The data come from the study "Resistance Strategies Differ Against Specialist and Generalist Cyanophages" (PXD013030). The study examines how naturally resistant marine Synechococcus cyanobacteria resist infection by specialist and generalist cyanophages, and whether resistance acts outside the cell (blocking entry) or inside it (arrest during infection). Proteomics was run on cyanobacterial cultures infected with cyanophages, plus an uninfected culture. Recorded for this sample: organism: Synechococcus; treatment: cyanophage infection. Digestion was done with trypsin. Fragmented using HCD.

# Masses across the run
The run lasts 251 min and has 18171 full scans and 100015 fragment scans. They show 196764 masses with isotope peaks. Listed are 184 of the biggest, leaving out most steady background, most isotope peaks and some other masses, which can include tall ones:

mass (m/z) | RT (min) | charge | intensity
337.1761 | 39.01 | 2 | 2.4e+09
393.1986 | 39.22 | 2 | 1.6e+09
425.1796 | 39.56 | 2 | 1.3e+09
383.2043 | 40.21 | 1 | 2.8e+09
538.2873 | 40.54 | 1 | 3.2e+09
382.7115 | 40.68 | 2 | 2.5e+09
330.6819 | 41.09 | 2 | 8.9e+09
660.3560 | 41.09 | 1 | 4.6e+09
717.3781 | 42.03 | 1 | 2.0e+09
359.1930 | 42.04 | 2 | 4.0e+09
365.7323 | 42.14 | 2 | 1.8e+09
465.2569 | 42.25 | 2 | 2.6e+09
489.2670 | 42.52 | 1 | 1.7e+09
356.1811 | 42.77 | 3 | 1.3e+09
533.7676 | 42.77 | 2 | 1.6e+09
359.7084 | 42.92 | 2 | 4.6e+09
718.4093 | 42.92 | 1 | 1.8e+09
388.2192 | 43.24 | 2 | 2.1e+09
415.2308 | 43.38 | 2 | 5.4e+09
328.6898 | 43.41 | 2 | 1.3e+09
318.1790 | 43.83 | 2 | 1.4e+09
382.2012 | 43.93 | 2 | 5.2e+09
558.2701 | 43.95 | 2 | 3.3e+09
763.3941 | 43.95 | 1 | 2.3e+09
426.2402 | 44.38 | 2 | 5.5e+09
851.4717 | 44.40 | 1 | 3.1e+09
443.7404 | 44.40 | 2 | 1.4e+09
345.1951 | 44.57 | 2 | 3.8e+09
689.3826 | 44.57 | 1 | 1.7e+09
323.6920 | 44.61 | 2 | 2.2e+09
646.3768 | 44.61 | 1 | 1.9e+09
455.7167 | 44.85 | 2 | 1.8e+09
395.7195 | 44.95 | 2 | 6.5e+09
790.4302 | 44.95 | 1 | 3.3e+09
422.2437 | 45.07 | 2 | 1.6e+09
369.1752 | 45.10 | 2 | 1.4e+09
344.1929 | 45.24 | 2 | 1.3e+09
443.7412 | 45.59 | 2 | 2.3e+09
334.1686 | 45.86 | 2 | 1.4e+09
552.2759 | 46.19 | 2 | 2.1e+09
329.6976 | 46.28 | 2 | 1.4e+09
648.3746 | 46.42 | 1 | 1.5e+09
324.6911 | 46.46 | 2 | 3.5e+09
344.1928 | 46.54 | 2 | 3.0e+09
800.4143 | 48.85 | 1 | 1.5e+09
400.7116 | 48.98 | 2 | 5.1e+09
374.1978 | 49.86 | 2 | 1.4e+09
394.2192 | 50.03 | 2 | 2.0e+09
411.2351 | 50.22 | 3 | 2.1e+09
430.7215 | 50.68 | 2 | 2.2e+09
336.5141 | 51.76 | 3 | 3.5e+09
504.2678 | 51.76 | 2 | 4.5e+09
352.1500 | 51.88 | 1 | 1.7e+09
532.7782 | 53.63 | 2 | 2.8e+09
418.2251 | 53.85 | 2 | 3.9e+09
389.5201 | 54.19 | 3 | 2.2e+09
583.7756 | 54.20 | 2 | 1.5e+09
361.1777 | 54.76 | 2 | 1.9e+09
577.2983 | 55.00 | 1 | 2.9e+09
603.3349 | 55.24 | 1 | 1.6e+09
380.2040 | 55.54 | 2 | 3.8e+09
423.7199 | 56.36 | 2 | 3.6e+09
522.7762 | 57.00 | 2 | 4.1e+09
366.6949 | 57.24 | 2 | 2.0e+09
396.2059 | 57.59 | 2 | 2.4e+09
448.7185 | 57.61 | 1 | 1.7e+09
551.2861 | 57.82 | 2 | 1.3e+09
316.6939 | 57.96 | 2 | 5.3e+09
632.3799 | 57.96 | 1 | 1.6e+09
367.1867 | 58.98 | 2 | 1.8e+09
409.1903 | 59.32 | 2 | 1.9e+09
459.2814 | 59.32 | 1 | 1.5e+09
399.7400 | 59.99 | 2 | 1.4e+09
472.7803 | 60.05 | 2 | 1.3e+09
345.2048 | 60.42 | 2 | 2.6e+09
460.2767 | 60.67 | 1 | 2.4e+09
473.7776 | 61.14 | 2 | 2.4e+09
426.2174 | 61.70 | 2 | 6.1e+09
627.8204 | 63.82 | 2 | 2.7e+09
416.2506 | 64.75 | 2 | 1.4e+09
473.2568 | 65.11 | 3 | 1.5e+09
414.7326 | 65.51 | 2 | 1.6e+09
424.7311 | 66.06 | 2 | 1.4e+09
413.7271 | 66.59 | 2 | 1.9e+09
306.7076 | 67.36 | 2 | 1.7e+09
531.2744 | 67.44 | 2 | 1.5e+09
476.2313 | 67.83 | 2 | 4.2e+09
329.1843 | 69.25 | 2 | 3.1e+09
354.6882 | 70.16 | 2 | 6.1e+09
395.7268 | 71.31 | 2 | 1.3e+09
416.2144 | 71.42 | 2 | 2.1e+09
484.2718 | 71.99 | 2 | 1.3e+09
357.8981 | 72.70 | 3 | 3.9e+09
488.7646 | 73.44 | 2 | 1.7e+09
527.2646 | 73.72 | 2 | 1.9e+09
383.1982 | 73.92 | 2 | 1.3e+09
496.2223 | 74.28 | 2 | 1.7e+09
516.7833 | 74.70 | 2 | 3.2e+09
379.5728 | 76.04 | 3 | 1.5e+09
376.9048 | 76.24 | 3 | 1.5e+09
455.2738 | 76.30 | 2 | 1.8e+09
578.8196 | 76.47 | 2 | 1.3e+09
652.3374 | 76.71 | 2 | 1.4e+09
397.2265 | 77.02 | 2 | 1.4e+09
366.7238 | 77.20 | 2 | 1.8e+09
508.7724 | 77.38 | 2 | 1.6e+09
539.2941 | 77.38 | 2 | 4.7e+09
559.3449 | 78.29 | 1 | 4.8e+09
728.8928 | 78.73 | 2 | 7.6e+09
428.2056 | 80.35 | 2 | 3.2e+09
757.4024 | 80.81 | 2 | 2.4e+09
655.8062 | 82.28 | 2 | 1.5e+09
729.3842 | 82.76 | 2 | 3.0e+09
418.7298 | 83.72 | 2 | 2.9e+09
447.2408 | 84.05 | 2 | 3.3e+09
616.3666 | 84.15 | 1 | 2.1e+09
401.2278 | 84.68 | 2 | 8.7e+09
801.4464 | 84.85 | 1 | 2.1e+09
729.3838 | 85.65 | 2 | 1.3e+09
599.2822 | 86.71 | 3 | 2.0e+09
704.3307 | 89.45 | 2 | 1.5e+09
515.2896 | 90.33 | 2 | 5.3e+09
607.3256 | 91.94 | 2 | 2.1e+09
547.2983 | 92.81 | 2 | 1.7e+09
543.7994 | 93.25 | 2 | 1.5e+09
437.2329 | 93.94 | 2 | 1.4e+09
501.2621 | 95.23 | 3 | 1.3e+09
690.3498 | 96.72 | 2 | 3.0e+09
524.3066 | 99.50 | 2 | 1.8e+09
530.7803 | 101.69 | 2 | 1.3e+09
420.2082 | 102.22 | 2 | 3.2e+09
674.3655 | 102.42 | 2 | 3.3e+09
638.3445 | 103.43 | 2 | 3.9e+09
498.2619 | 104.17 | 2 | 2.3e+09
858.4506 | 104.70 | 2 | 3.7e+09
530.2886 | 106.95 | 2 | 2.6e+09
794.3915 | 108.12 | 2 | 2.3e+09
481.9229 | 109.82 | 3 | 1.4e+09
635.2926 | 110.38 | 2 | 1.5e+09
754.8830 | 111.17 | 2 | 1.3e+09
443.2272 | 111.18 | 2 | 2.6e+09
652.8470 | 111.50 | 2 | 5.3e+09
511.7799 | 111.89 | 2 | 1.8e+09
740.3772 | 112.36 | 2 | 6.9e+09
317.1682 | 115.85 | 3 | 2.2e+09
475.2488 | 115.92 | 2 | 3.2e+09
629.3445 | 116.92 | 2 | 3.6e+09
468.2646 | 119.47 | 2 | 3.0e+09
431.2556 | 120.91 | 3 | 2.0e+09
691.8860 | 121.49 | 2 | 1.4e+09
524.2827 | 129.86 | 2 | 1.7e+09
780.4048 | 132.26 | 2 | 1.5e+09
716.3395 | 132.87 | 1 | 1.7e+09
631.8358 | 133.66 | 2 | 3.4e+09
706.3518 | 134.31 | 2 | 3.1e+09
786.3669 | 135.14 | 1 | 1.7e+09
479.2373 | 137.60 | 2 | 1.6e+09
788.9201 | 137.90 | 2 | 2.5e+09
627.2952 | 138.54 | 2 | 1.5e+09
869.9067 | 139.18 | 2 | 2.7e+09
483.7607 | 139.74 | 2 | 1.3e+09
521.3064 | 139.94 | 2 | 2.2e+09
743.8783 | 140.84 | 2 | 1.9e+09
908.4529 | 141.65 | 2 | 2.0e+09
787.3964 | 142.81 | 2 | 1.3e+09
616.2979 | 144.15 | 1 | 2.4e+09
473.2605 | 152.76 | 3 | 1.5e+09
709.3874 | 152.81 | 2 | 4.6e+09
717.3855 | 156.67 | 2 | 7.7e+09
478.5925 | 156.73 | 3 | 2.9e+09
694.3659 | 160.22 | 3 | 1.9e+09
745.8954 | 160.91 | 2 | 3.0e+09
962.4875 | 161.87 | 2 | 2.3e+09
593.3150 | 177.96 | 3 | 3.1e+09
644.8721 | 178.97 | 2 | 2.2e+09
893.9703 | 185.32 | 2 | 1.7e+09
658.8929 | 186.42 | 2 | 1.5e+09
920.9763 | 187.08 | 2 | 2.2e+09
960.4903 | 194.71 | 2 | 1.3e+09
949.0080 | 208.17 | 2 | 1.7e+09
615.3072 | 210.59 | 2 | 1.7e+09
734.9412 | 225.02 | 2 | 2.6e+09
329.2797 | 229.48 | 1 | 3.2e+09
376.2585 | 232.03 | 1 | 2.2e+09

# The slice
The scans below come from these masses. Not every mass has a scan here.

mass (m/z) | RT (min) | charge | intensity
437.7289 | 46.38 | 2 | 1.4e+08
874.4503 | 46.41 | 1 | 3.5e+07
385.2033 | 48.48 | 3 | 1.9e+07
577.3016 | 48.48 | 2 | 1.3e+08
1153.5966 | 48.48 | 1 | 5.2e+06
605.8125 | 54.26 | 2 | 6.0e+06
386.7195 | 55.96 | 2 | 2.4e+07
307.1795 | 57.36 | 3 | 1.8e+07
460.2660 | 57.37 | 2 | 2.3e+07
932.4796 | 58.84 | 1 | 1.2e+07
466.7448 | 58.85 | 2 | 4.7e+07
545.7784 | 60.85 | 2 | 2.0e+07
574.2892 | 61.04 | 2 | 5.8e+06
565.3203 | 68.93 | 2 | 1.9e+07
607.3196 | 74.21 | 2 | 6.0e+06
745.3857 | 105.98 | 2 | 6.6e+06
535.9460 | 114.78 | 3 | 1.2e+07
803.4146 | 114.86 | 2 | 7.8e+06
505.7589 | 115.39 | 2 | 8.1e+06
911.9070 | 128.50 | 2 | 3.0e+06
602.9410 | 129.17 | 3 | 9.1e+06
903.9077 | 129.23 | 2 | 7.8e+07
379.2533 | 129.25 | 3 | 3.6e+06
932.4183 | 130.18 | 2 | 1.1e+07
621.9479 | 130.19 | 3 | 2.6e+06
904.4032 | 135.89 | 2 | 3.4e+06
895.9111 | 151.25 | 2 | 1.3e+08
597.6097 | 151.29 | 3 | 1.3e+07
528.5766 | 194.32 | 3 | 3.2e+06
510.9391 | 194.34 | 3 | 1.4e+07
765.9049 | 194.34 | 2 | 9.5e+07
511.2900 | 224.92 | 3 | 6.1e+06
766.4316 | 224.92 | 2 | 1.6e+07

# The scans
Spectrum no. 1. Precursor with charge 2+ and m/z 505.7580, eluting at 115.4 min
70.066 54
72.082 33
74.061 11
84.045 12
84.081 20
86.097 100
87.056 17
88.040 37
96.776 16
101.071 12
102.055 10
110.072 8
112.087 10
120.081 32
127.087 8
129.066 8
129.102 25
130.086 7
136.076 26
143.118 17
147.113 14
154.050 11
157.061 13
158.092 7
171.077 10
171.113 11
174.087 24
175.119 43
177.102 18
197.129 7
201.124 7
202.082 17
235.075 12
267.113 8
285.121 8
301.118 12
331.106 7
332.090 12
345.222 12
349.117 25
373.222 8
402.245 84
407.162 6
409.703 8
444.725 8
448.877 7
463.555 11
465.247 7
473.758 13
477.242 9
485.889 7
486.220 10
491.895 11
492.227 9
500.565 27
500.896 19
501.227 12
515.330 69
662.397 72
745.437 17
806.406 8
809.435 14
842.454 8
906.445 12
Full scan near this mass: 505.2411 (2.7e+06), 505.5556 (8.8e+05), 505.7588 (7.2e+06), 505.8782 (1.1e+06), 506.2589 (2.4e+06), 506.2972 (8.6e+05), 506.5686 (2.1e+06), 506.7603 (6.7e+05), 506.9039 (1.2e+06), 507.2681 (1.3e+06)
Fragment ions:
ion	m/z
immonium L/I	86.097
a1	87.056
immonium R-NH3	112.087
immonium F	120.081
LG-CO internal	143.118
y1-NH3	158.092
LG internal	171.113
a2	174.087
y1	175.119
b2	202.082
SM[Oxidation] internal	235.075
b3-CH4SO	285.121
b3-H2O	331.106
b3-NH3	332.090
y3	345.222
b3	349.117
y4	402.245
precursor-CH4SO++	473.758
y5	515.330
y6	662.397
y7-CH4SO	745.437
y7	809.435
Candidate: NSM[Oxidation]FLGGLR, confident

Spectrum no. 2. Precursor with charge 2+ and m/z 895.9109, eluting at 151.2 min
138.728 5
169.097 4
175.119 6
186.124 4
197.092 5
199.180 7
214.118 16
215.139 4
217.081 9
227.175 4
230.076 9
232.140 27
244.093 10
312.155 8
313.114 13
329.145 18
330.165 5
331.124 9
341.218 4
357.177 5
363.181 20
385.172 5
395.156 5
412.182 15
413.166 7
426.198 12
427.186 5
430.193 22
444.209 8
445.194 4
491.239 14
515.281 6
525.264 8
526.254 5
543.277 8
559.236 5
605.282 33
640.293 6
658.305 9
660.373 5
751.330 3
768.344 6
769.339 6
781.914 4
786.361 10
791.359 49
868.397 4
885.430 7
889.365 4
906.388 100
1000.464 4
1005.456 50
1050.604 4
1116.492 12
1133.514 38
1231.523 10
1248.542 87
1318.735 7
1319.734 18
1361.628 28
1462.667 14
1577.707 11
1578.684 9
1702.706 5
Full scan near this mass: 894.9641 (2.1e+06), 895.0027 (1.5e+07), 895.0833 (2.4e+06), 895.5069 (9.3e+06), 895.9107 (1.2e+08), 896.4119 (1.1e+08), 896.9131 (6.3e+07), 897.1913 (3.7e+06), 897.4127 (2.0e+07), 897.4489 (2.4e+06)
Fragment ions:
ion	m/z
y1	175.119
a2	186.124
b2-NH3	197.092
b2	214.118
TL internal	215.139
DT internal	217.081
ND internal	230.076
y2	232.140
DQ internal	244.093
DTL-H2O internal	312.155
NDT-H2O internal	313.114
b3	329.145
DTL internal	330.165
NDT internal	331.124
LDQ internal	357.177
y3	363.181
b4-H2O	412.182
b4-NH3	413.166
b4	430.193
NDTL internal	444.209
DTLD internal	445.194
y4	491.239
a5	515.281
b5-H2O	525.264
b5-NH3	526.254
b5	543.277
y5	605.282
b6-H2O	640.293
b6	658.305
b7-H2O	768.344
b7-NH3	769.339
b7	786.361
y6	791.359
b8-NH3	868.397
b8	885.430
y7-NH3	889.365
y7	906.388
b9	1000.464
y8	1005.456
y9-NH3	1116.492
y9	1133.514
y10-NH3	1231.523
y10	1248.542
y11	1361.628
y12	1462.667
y13	1577.707
Candidate: VNDTLDQVDWNQMGR, confident

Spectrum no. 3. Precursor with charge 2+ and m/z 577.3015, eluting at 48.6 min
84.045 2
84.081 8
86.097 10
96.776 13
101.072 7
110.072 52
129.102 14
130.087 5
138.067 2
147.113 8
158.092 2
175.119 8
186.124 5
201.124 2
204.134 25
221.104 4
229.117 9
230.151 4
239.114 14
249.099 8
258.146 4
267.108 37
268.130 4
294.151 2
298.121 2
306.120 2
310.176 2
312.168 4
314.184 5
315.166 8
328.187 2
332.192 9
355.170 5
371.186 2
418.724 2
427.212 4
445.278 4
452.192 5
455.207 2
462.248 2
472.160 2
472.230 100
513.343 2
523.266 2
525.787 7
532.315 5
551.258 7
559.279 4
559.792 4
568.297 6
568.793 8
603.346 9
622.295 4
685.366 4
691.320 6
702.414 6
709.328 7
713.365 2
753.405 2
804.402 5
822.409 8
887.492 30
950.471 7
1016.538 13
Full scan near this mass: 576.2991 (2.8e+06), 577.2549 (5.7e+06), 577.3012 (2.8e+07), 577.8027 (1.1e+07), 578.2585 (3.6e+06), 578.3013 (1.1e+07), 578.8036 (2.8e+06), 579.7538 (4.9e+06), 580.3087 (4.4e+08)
Fragment ions:
ion	m/z
immonium E-H2O	84.045
immonium K-NH3	84.081
immonium L/I	86.097
immonium Q	101.072
immonium H	110.072
y1-H2O	129.102
y1-NH3	130.087
y1	147.113
y2-H2O	186.124
SL internal	201.124
y2	204.134
a2	239.114
b2-H2O	249.099
y5-NH3++	258.146
b2	267.108
b3-H2O	306.120
y3-H2O	314.184
y3-NH3	315.166
y3	332.192
b7++	355.170
y4	445.278
b4	452.192
a5	523.266
y5	532.315
b5	551.258
precursor-H2O++	568.297
precursor-NH3++	568.793
y6	603.346
b6	622.295
b7-H2O	691.320
y7	702.414
b7	709.328
b8-H2O	804.402
b8	822.409
y9	887.492
b9	950.471
y10	1016.538
Candidate: HEGQVASLQGK, confident

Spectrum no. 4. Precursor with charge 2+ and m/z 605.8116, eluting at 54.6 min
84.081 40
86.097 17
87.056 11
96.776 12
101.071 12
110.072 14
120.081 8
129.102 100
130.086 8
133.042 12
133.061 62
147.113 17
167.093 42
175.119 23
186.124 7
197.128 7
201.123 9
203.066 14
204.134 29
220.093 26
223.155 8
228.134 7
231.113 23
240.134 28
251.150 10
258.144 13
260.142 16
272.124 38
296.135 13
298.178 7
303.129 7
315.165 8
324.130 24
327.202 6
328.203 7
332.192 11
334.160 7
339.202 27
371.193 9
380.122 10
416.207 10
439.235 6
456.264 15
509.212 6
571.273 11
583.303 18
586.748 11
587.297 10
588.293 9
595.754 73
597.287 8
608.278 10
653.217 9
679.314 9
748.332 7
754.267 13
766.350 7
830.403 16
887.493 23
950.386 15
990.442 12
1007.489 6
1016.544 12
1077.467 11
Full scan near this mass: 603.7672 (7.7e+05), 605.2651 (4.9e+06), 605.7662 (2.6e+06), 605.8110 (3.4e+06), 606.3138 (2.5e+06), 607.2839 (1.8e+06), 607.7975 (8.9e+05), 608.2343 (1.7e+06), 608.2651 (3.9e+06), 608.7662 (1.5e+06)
Compared with scan 3, this peptide measures about 57.02 Da heavier. The peaks in common include scan 3's y1, y2, y3, y9 and y10. Shifted by that mass: scan 3's b2 to 324.130, b4 to 509.212, b5 to 608.278, b6 to 679.314, b7 to 766.350.
Fragment ions:
ion	m/z
immonium K-NH3	84.081
immonium L/I	86.097
immonium Q	101.071
immonium H	110.072
y1-H2O	129.102
y1-NH3	130.086
y1	147.113
a1	167.093
y2-H2O	186.124
y2	204.134
y5-NH3++	258.144
a2	296.135
y3-NH3	315.165
b2	324.130
y3	332.192
b4	509.212
b5	608.278
b6	679.314
b7-H2O	748.332
b7	766.350
y9	887.493
b9	1007.489
y10	1016.544
Candidate: H[Carbamidomethyl]EGQVASLQGK, possible / [Carbamidomethyl]-HEGQVASLQGK, unlikely
Same sequence; the site is what is uncertain.

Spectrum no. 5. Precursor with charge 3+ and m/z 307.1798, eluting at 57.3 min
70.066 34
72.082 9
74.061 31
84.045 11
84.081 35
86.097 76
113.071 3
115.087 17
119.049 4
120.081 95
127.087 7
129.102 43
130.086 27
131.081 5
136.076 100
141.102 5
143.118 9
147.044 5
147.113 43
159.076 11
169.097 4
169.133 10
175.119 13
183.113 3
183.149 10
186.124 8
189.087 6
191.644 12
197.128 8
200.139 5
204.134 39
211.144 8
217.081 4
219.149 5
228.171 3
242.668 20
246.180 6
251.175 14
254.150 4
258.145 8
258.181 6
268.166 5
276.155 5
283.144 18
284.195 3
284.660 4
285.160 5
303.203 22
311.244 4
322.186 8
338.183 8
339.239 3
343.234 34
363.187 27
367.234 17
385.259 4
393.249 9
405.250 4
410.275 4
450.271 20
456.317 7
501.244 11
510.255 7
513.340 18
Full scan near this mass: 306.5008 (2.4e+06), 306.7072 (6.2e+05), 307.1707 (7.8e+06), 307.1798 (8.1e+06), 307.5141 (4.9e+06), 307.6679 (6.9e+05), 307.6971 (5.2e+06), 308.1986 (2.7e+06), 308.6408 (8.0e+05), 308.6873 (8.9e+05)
Fragment ions:
ion	m/z
immonium P	70.066
y1++	74.061
immonium E-H2O	84.045
immonium K-NH3	84.081
immonium L/I	86.097
immonium F	120.081
y1-H2O	129.102
y1-NH3	130.086
y1	147.113
b2-NH3	183.113
b4-NH3++	197.128
b2	200.139
y2-H2O	258.145
y2	276.155
KPL internal	339.239
y3	363.187
b4-NH3	393.249
b4	410.275
y4	510.255
Candidate: AKPLFSEK, confident

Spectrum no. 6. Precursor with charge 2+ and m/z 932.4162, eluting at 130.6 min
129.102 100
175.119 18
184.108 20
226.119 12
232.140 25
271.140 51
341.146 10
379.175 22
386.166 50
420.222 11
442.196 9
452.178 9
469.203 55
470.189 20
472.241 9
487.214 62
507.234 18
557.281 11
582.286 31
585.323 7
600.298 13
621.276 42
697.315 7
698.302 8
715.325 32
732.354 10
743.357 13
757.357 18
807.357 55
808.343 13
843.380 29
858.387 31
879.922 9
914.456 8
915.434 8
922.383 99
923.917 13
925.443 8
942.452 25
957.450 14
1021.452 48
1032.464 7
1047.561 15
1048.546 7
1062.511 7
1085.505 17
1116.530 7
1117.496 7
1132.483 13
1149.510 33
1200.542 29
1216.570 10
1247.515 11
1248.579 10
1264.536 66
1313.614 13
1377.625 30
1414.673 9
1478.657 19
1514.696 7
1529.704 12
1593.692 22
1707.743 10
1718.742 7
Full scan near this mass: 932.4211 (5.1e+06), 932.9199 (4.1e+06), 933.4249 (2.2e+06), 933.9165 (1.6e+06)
Fragment ions:
ion	m/z
a1	129.102
y1	175.119
y2	232.140
b2	271.140
y3	379.175
b3	386.166
b4-H2O	469.203
b4-NH3	470.189
b4	487.214
y4	507.234
y5-CH4SO	557.281
b5-H2O	582.286
b5	600.298
y5	621.276
b6-H2O	697.315
b6-NH3	698.302
b6	715.325
y6-CH4SO	743.357
y6	807.357
b7	843.380
y7-CH4SO	858.387
a8	914.456
y7	922.383
b8	942.452
y8-CH4SO	957.450
y8	1021.452
y9-CH4SO	1085.505
y9-NH3	1132.483
y9	1149.510
y10-CH4SO	1200.542
y10-NH3	1247.515
y10	1264.536
y11-CH4SO	1313.614
y11	1377.625
y12-CH4SO	1414.673
y12	1478.657
y13-CH4SO	1529.704
y13	1593.692
y14	1707.743
Candidate: [Carbamidomethyl]-VNDTLDQVDWNQM[Oxidation]GR, probable

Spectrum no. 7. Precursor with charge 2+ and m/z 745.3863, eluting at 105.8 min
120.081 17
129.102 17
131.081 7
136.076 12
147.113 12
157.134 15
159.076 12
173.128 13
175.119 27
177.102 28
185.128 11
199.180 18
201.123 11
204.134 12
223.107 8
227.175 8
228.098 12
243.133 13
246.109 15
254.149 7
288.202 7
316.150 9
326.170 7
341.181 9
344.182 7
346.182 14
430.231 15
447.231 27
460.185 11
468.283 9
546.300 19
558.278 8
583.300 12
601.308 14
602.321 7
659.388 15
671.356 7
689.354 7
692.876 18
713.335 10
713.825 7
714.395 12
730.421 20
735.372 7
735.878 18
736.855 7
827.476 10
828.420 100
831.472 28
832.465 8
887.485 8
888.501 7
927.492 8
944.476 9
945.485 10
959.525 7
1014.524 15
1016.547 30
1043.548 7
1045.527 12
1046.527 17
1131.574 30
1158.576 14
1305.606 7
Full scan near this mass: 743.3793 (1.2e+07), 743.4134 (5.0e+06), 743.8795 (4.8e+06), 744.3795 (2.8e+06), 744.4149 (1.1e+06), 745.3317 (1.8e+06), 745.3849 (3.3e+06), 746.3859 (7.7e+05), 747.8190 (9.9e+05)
Fragment ions:
ion	m/z
a2	131.081
b2	159.076
y1	175.119
b3-H2O	228.098
b3	246.109
SLD internal	316.150
b4-H2O	341.181
y4	346.182
y5	447.231
y6	546.300
y7	659.388
y8	730.421
y9	831.472
b10	944.476
b10 isotope	945.485
y10	959.525
y11	1016.547
b11	1043.548
y12	1131.574
Candidate: SASLDGQTALVTGGGR, confident

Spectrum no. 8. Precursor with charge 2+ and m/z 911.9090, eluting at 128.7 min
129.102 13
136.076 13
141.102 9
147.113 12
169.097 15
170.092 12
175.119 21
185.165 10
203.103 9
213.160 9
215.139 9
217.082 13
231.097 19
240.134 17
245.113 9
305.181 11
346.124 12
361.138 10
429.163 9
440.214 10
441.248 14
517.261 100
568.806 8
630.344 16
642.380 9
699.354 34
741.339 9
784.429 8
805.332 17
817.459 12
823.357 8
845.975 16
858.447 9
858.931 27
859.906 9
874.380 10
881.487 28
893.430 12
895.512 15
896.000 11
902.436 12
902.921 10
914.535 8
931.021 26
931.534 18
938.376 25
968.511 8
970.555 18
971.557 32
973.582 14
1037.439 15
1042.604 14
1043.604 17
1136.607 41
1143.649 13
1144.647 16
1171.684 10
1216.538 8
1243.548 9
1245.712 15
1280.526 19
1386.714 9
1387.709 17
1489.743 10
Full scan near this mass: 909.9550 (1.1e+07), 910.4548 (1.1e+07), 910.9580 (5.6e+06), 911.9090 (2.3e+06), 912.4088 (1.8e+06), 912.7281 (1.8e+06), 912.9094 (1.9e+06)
Fragment ions:
ion	m/z
y1	175.119
y6	823.357
y7-CH4SO	874.380
y7	938.376
y8	1037.439
y10-CH4SO	1216.538
y10	1280.526
Candidate: VNDTLDQVDW[Oxidation]NQM[Oxidation]GR, unlikely

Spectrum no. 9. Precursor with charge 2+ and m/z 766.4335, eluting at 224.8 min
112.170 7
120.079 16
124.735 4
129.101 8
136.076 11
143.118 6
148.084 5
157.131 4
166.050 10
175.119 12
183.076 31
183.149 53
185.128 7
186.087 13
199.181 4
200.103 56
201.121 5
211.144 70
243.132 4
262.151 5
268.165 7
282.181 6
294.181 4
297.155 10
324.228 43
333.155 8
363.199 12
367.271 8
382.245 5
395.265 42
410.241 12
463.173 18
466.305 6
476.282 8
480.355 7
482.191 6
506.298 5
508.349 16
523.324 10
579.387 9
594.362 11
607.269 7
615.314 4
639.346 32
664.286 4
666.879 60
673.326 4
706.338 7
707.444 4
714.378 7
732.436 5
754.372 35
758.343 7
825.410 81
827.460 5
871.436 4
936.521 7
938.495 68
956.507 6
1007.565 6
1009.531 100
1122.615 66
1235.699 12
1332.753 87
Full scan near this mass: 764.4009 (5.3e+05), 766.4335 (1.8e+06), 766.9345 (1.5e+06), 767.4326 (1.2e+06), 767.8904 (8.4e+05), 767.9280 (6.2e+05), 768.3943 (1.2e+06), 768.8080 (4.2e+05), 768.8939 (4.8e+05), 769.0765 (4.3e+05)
Fragment ions:
ion	m/z
immonium Y	136.076
y1	175.119
b2-NH3	183.076
PL-CO internal	183.149
LA internal	185.128
b2	200.103
PL internal	211.144
y2	262.151
b3	297.155
PLL internal	324.228
y3	363.199
a4	382.245
PLLA internal	395.265
b4	410.241
y4	476.282
b5-NH3	506.298
PLLAL internal	508.349
b5	523.324
PLLALA internal	579.387
b6	594.362
y5	639.346
y12++	666.879
b7	707.444
y6	754.372
y7	825.410
y8	938.495
y9	1009.531
y10	1122.615
y11	1235.699
y12	1332.753
Candidate: AQPLLALADYITSR, probable

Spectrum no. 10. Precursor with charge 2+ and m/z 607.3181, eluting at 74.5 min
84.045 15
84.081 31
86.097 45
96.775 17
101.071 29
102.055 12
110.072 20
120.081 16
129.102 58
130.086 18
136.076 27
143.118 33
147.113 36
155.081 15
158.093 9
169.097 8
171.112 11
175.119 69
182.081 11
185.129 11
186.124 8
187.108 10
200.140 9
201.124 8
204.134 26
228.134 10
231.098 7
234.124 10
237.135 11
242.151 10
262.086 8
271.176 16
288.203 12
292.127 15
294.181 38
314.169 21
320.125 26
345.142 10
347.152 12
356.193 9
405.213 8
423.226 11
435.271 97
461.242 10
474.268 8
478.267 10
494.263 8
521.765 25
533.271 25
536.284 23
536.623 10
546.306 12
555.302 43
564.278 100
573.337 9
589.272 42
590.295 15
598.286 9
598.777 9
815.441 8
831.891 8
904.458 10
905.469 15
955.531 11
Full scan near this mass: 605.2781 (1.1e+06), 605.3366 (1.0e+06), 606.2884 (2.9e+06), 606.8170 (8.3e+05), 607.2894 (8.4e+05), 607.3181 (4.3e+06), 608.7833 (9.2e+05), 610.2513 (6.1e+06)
Fragment ions: no ion series assigned
Candidate: none found

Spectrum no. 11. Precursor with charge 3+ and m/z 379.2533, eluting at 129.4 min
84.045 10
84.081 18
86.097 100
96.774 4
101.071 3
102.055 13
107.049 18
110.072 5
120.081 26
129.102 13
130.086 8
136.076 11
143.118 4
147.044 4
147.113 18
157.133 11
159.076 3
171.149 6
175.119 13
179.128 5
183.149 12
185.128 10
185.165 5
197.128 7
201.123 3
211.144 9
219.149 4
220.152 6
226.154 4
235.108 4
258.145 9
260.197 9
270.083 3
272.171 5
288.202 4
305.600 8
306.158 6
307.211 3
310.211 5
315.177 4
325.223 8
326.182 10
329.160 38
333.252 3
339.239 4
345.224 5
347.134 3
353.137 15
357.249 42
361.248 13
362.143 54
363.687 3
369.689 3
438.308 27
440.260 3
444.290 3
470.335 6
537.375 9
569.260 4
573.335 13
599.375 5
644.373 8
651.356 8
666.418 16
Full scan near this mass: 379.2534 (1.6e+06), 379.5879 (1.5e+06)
Fragment ions:
ion	m/z
immonium E-H2O	84.045
immonium K-NH3	84.081
immonium L/I	86.097
immonium E	102.055
y1-H2O	129.102
y1-NH3	130.086
y1	147.113
y3++	179.128
b4-NH3++	211.144
b2	226.154
y2	260.197
b3-H2O	307.211
PVL internal	310.211
b3	325.223
y3-H2O	339.239
y3	357.249
b4	438.308
y4	470.335
b5	537.375
y5	599.375
b6	666.418
Candidate: KPVLVEIPLK, confident

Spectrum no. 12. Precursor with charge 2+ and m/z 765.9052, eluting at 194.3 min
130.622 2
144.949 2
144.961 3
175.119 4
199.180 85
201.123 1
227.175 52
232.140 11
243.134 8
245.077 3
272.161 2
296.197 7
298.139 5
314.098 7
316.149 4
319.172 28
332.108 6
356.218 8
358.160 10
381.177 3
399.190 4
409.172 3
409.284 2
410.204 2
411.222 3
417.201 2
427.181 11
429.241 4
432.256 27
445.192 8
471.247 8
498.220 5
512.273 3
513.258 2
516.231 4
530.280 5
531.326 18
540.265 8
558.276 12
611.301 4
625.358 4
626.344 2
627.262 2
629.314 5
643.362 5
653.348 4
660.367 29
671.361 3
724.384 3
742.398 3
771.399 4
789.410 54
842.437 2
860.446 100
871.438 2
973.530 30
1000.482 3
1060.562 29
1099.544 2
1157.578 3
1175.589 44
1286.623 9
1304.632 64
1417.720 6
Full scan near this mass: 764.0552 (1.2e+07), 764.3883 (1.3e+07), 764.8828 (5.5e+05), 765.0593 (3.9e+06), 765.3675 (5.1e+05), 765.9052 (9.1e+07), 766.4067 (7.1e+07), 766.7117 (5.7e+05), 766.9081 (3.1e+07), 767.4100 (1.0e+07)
Fragment ions:
ion	m/z
y1	175.119
a2	199.180
SL internal	201.123
b2	227.175
y2	232.140
LE internal	243.134
ED internal	245.077
SLA internal	272.161
DSL-H2O internal	298.139
EDS-H2O internal	314.098
DSL internal	316.149
y3	319.172
EDS internal	332.108
b3	356.218
LED internal	358.160
y4	432.256
LEDS internal	445.192
b4	471.247
a5	530.280
y5	531.326
b5-H2O	540.265
b5	558.276
a6	643.362
b6-H2O	653.348
y6	660.367
b6	671.361
b7-H2O	724.384
b7	742.398
y7-H2O	771.399
y7	789.410
y8-H2O	842.437
y8	860.446
b8	871.438
y9	973.530
b9	1000.482
y10	1060.562
b10	1099.544
y11-H2O	1157.578
y11	1175.589
y12-H2O	1286.623
y12	1304.632
y13	1417.720
Candidate: LLEDSLAEEVLSGR, confident

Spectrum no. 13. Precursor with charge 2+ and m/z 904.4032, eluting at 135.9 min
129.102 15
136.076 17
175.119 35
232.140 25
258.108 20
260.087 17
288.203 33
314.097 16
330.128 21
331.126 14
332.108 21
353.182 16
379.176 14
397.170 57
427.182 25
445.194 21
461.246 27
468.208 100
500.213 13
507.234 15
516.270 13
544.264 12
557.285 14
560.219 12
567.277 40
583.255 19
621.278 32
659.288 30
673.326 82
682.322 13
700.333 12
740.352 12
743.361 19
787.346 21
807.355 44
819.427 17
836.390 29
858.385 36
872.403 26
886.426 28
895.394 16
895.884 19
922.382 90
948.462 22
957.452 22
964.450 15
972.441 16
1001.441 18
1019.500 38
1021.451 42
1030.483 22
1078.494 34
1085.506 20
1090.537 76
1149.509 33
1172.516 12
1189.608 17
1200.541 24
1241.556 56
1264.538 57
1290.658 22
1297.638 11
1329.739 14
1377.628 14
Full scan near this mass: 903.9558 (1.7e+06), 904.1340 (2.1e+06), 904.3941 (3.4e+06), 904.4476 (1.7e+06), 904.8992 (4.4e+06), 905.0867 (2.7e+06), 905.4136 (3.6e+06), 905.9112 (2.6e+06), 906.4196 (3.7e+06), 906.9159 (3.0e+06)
Relative to scan 6, this peptide measures about 56.03 Da lighter. The peaks in common include that scan's y4, y5, y6, y7, y8, y9, y10 and y11. Moved by the same mass: scan 6's b5 to 544.264, b6 to 659.288, b7 to 787.346.
Fragment ions:
ion	m/z
y1	175.119
y2	232.140
N[Deamidated]DT-H2O internal	314.097
b3	330.128
N[Deamidated]DT internal	332.108
y3	379.176
N[Deamidated]DTL internal	445.194
y4	507.234
a5	516.270
b5	544.264
y5	621.278
b6	659.288
y6-CH4SO	743.361
b7	787.346
y6	807.355
y7-CH4SO	858.385
precursor-CH4SO++	872.403
precursor-H2O++	895.394
precursor-NH3++	895.884
y7	922.382
y8-CH4SO	957.452
b9	1001.441
y8	1021.451
y9-CH4SO	1085.506
y9	1149.509
y10-CH4SO	1200.541
y10	1264.538
y11	1377.628
Candidate: VN[Deamidated]DTLDQVDWNQM[Oxidation]GR, confident

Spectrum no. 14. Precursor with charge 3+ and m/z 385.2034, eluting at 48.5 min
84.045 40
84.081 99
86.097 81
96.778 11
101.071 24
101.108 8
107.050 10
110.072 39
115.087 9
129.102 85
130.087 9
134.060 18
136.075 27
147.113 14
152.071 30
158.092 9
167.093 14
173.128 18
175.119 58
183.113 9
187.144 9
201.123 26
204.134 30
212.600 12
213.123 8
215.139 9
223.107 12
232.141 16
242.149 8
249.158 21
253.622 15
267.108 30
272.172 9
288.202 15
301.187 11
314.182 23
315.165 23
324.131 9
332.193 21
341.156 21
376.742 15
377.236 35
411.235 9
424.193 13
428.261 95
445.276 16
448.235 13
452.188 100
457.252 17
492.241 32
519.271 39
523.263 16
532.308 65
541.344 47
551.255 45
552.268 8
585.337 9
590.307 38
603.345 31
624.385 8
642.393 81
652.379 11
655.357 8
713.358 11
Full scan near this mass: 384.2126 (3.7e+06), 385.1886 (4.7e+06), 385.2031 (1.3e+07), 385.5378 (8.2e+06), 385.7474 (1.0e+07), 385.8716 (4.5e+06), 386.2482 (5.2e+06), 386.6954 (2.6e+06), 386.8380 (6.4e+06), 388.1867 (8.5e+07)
The same neutral mass as scan 3, at another charge and at about the same time. The peaks in common include scan 3's b4, b5, y1, y2, y3, y4, y5 and y6.
Fragment ions:
ion	m/z
immonium E-H2O	84.045
immonium K-NH3	84.081
immonium L/I	86.097
immonium Q	101.071
immonium K	101.108
immonium H	110.072
y1-H2O	129.102
y1-NH3	130.087
b2++	134.060
y1	147.113
y2	204.134
b2	267.108
y3-H2O	314.182
y3-NH3	315.165
b3	324.131
y3	332.193
a4	424.193
y4	445.276
b4	452.188
a5	523.263
y5	532.308
b5	551.255
y6-H2O	585.337
y6	603.345
Candidate: HEGQVASLQGK, confident

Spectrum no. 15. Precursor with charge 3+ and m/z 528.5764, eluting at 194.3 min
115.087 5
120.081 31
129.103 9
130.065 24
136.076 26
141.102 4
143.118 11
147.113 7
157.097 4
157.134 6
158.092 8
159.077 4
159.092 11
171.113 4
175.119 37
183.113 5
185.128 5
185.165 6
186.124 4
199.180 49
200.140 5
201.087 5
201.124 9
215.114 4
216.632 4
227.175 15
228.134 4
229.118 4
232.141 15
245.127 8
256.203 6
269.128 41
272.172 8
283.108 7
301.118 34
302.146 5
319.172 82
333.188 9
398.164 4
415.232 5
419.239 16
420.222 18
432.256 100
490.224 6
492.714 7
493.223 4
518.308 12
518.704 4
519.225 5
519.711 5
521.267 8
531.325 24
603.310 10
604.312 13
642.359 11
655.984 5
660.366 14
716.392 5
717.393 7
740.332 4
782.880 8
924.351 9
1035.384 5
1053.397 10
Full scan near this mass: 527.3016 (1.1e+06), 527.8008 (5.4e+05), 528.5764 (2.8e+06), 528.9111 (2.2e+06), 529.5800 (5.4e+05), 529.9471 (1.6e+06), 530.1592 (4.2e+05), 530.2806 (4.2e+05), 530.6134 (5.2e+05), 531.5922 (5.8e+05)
Relative to scan 12, this peptide measures about 52.91 Da heavier. Recurring here: scan 12's b2, y1, y2, y3, y4, y5 and y6. Moved by the same mass: that scan's b8 to 924.351, b9 to 1053.397.
Fragment ions:
ion	m/z
LA-CO internal	157.134
y1-NH3	158.092
y1	175.119
SL-H2O internal	183.113
LA internal	185.128
a2	199.180
AE internal	201.087
SL internal	201.124
y2-NH3	215.114
y4++	216.632
b2	227.175
EV internal	229.118
y2	232.141
y3-NH3	302.146
y3	319.172
y4-NH3	415.232
y4	432.256
y5	531.325
y6-H2O	642.359
y6	660.366
b8	924.351
b9-H2O	1035.384
b9	1053.397
Candidate: LLEDSLAEEVLSGR plus an iron(III) ion in place of three protons (+52.911 Da), site not determined, probable

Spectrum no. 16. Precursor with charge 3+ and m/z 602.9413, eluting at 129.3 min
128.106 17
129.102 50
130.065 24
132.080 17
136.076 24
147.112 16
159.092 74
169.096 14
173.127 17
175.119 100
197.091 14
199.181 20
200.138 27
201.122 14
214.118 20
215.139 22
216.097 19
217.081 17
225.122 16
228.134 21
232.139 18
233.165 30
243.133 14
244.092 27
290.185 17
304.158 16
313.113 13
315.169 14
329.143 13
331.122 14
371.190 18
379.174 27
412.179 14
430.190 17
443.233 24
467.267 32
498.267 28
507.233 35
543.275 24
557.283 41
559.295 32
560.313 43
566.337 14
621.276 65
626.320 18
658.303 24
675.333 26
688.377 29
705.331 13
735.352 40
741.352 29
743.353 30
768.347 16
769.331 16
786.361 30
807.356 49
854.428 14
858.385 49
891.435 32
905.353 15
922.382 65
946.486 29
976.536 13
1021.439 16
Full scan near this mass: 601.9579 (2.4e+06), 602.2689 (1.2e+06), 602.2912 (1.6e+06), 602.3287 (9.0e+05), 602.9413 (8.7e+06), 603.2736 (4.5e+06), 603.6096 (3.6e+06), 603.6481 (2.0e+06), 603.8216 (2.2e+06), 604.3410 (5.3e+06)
Against scan 6, the neutral mass is about 57.02 Da lighter. The peaks in common include that scan's y1, y2, y3, y4, y5, y6, y7 and y8. Moved by the same mass: that scan's b2 to 214.118, b3 to 329.143, b4 to 430.190, b5 to 543.275, b6 to 658.303.
Fragment ions:
ion	m/z
immonium W	159.092
y1	175.119
b2-NH3	197.091
b2	214.118
y2	232.139
NDT-H2O internal	313.113
b3	329.143
NDT internal	331.122
y3	379.174
b4-H2O	412.179
b4	430.190
y4-CH4SO	443.233
y4	507.233
b5	543.275
y5	621.276
b6	658.303
y6-CH4SO	743.353
b7-H2O	768.347
b7-NH3	769.331
b7	786.361
y6	807.356
y7-CH4SO	858.385
y7-NH3	905.353
y7	922.382
y8	1021.439
Candidate: VNDTLDQVDWNQM[Oxidation]GR, confident

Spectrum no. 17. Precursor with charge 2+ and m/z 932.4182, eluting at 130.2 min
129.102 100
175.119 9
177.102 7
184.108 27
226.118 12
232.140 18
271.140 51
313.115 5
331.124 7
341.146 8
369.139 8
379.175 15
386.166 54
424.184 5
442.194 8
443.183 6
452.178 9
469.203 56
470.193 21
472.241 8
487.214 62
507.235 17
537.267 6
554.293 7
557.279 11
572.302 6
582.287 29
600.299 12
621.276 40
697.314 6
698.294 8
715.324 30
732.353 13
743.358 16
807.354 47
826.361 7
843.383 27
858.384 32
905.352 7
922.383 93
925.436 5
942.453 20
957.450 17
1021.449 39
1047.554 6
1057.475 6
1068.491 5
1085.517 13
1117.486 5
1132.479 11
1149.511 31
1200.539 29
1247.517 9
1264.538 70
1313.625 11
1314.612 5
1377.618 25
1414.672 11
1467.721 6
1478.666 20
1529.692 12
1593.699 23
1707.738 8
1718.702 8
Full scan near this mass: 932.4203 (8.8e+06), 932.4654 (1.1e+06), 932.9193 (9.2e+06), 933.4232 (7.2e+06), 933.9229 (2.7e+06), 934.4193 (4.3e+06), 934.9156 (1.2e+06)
Same precursor as scan 6 and at about the same time. Recurring here: scan 6's y7, y8, y9, y10, y11, y12, y13 and y14.
Fragment ions:
ion	m/z
a1	129.102
y1	175.119
y2	232.140
b2	271.140
NDT-H2O internal	313.115
NDT internal	331.124
b3-NH3	369.139
y3	379.175
b3	386.166
b4-H2O	469.203
b4	487.214
y4	507.235
y5-CH4SO	557.279
a5	572.302
b5-H2O	582.287
b5	600.299
y5	621.276
b6-H2O	697.314
b6-NH3	698.294
b6	715.324
y6-CH4SO	743.358
y6	807.354
b7-NH3	826.361
b7	843.383
y7-CH4SO	858.384
y7-NH3	905.352
y7	922.383
b8	942.453
y8-CH4SO	957.450
y8	1021.449
b9	1057.475
y9-CH4SO	1085.517
y9-NH3	1132.479
y9	1149.511
y10-CH4SO	1200.539
y10-NH3	1247.517
y10	1264.538
y11-CH4SO	1313.625
y11	1377.618
y12-CH4SO	1414.672
y12	1478.666
y13-CH4SO	1529.692
y13	1593.699
y14	1707.738
Candidate: [Carbamidomethyl]-VNDTLDQVDWNQM[Oxidation]GR, likely

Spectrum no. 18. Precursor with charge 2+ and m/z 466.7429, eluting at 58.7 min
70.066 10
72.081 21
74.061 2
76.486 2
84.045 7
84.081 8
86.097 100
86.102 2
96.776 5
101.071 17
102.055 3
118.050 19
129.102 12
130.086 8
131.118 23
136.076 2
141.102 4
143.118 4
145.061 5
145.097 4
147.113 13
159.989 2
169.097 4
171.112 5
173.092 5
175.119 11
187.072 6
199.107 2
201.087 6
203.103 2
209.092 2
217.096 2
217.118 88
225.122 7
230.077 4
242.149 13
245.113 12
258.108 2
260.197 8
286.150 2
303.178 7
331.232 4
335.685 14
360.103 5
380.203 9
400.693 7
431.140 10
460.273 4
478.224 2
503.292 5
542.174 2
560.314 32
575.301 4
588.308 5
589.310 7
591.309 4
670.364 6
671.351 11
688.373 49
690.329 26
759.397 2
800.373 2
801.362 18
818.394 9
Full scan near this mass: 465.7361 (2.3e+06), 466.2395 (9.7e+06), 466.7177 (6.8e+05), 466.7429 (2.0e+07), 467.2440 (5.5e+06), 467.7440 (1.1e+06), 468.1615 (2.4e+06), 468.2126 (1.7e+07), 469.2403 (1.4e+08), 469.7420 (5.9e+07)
Fragment ions:
ion	m/z
immonium E-H2O	84.045
immonium K-NH3	84.081
immonium L/I	86.097
immonium Q	101.071
immonium E	102.055
y1-H2O	129.102
y1-NH3	130.086
y1	147.113
b2-NH3	225.122
b2	242.149
y2	260.197
y3	331.232
DDE internal	360.103
y7-H2O++	400.693
DDEA internal	431.140
y4	460.273
y5	575.301
y6	690.329
y7-H2O	800.373
y7-NH3	801.362
y7	818.394
Candidate: LQDDEALK at M+1, confident

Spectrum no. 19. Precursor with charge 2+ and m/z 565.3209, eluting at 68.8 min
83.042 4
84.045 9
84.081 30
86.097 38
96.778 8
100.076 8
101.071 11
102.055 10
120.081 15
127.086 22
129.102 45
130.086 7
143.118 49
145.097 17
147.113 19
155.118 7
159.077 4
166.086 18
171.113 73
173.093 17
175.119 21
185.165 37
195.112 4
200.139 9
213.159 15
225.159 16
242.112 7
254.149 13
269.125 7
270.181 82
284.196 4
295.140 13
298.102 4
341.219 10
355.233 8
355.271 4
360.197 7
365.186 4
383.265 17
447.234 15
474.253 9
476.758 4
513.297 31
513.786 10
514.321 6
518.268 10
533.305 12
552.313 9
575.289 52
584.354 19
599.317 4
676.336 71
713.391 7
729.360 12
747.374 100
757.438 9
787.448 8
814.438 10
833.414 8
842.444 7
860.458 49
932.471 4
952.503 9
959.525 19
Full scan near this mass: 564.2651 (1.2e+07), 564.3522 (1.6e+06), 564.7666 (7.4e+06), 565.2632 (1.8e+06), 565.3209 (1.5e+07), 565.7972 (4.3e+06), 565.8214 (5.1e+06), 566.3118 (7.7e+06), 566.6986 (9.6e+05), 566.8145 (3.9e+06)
Fragment ions:
ion	m/z
immonium L/I	86.097
a2	143.118
AT-CO internal	145.097
TG internal	159.077
b2	171.113
AT internal	173.093
y1	175.119
VI-CO internal	185.165
VI internal	213.159
b3	270.181
VIA internal	284.196
a4	355.271
y3	360.197
y8-H2O++	365.186
b4	383.265
y4	447.234
y5	518.268
y6	575.289
y7	676.336
y8-H2O	729.360
y8	747.374
y9-H2O	842.444
y9	860.458
y10	959.525
Candidate: AVVIATGASANR, confident

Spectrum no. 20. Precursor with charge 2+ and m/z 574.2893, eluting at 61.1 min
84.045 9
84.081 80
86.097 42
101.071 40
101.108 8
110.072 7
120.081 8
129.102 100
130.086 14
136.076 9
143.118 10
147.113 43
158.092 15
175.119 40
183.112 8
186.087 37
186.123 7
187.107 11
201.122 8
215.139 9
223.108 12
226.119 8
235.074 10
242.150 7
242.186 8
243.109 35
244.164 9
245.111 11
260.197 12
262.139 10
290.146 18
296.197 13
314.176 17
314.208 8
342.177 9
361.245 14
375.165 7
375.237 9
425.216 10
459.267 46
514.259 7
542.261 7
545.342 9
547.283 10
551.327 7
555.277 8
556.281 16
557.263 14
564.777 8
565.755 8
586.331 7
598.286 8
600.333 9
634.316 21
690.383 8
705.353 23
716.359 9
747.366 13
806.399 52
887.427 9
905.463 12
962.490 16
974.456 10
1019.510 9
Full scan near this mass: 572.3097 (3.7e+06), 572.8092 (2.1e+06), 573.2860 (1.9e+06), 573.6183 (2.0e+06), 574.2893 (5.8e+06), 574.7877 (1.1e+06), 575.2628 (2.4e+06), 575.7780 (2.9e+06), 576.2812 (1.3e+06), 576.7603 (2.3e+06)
Fragment ions:
ion	m/z
immonium L/I	86.097
a1	101.071
a2	158.092
y1	175.119
b2	186.087
b3	243.109
b4	342.177
y3	375.237
b5-H2O	425.216
b6	514.259
y5	547.283
y6	634.316
y7	705.353
y8	806.399
y9	905.463
y10	962.490
y11	1019.510
Candidate: [Carbamidomethyl]-AGGVTASGDLSR, probable

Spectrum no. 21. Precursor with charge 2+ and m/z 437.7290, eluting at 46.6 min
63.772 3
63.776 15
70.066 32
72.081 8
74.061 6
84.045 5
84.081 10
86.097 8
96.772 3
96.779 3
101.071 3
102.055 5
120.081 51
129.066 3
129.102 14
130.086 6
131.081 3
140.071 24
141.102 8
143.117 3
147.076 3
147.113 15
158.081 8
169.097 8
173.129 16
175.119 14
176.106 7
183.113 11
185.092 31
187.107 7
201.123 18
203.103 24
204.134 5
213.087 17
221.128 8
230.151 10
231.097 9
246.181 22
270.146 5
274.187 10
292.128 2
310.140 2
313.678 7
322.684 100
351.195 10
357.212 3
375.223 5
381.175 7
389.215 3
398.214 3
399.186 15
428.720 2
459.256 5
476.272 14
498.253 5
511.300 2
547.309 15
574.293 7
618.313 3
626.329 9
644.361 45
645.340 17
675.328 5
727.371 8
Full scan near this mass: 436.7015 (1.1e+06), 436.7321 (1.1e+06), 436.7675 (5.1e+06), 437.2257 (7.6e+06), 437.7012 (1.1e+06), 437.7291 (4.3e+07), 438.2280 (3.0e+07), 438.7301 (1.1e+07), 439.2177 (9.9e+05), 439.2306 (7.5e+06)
Fragment ions:
ion	m/z
immonium P	70.066
immonium V	72.081
immonium T	74.061
immonium E-H2O	84.045
immonium K-NH3	84.081
a1	102.055
y1-H2O	129.102
y1-NH3	130.086
PA-CO internal	141.102
y1	147.113
PA internal	169.097
a2	203.103
b2-H2O	213.087
b2	231.097
y2	246.181
TPA internal	270.146
b3-H2O	310.140
y6-H2O++	313.678
y6++	322.684
y3-H2O	357.212
y3	375.223
b4-H2O	381.175
b4	399.186
precursor-H2O++	428.720
y4	476.272
PATEV internal	498.253
y5	547.309
y6	644.361
Candidate: ETPATEVK, confident

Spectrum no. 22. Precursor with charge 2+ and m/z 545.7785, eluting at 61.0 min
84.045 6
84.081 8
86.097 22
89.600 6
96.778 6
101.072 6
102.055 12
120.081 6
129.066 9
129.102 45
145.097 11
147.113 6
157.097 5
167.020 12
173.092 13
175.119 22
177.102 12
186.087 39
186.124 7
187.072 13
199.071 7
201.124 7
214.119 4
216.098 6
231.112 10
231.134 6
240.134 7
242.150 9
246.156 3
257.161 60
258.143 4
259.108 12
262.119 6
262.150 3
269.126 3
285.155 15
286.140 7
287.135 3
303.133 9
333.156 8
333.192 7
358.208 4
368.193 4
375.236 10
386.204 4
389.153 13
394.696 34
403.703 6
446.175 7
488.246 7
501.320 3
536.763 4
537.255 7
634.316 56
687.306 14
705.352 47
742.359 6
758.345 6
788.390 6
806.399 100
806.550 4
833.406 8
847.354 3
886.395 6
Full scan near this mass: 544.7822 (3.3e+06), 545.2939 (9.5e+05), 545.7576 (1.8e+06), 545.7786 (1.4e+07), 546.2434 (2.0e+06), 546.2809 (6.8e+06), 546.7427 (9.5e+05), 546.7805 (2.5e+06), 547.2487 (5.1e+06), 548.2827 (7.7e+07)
Relative to scan 20, this peptide measures about 57.02 Da lighter. Shared peaks include that scan's y1, y3, y6, y7 and y8. Moved by the same mass: that scan's b2 to 129.066, b3 to 186.087, b4 to 285.155.
Fragment ions:
ion	m/z
immonium L/I	86.097
a2	101.072
b2	129.066
GV-CO internal	129.102
TA-CO internal	145.097
GV internal	157.097
TA internal	173.092
y1	175.119
b3	186.087
VT internal	201.124
GGV internal	214.119
ASG internal	216.098
GVT-H2O internal	240.134
a4	257.161
GVT internal	258.143
y2	262.150
b4	285.155
GDL internal	286.140
y3-NH3	358.208
b5-H2O	368.193
y3	375.236
b5	386.204
y8-H2O++	394.696
y8++	403.703
y6	634.316
y7	705.352
y8-H2O	788.390
y8	806.399
Candidate: AGGVTASGDLSR, confident

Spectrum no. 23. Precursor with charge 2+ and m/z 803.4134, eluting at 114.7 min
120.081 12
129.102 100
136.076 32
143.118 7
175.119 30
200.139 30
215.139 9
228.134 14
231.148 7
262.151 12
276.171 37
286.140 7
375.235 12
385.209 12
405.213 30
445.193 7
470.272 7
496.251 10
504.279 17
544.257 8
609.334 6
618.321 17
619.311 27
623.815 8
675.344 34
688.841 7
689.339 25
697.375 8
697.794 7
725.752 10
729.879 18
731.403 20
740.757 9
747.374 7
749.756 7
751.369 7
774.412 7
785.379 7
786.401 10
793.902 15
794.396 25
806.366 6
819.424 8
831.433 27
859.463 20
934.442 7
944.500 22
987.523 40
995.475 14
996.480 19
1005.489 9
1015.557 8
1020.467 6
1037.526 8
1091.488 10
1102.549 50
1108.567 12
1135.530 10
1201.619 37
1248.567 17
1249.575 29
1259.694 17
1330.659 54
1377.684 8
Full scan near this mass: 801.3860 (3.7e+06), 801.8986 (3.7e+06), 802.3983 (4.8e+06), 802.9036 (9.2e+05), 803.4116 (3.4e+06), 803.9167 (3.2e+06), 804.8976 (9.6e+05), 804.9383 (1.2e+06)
Fragment ions:
ion	m/z
immonium F	120.081
y1	175.119
LN-CO internal	200.139
LN internal	228.134
y2	262.151
b2	276.171
y3	375.235
b3	405.213
b4	504.279
y5	618.321
b5	619.311
y12++	729.879
y6	731.403
b6	747.374
y7	859.463
y8	987.523
b9	1102.549
y10	1201.619
y11	1330.659
Candidate: FKEVDQQLNELSR, confident

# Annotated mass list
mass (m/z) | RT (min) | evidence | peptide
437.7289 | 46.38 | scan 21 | ETPATEVK
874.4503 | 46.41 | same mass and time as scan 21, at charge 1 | ETPATEVK
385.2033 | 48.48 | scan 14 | HEGQVASLQGK
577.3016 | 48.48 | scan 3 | HEGQVASLQGK
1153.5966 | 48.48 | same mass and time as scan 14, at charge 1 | HEGQVASLQGK
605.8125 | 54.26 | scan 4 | H[Carbamidomethyl]EGQVASLQGK (site uncertain)
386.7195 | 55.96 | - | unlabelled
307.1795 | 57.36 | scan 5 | AKPLFSEK
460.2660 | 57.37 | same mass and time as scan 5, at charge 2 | AKPLFSEK
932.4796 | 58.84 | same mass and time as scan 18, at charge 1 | LQDDEALK at M+1
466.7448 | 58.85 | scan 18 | LQDDEALK at M+1
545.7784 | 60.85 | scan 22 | AGGVTASGDLSR
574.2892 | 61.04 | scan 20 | [Carbamidomethyl]-AGGVTASGDLSR
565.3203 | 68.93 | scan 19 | AVVIATGASANR
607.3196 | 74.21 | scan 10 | unlabelled
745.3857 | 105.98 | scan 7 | SASLDGQTALVTGGGR
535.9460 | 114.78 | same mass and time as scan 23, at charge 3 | FKEVDQQLNELSR
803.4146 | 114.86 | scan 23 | FKEVDQQLNELSR
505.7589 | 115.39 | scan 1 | NSM[Oxidation]FLGGLR
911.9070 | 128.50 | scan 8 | VNDTLDQVDW[Oxidation]NQM[Oxidation]GR (only a guess)
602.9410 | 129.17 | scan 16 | VNDTLDQVDWNQM[Oxidation]GR
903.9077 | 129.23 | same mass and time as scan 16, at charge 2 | VNDTLDQVDWNQM[Oxidation]GR
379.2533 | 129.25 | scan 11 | KPVLVEIPLK
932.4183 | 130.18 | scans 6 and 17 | [Carbamidomethyl]-VNDTLDQVDWNQM[Oxidation]GR
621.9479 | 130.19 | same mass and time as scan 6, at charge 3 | [Carbamidomethyl]-VNDTLDQVDWNQM[Oxidation]GR
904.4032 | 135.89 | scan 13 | VN[Deamidated]DTLDQVDWNQM[Oxidation]GR
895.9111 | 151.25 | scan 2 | VNDTLDQVDWNQMGR
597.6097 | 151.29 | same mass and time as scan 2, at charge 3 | VNDTLDQVDWNQMGR
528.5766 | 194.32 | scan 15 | LLEDSLAEEVLSGR, carrying an iron(III) ion in place of three protons (+52.911 Da) at an undetermined site
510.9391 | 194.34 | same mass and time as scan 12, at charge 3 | LLEDSLAEEVLSGR
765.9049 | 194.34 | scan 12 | LLEDSLAEEVLSGR
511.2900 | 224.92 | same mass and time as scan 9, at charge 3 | AQPLLALADYITSR
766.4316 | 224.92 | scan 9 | AQPLLALADYITSR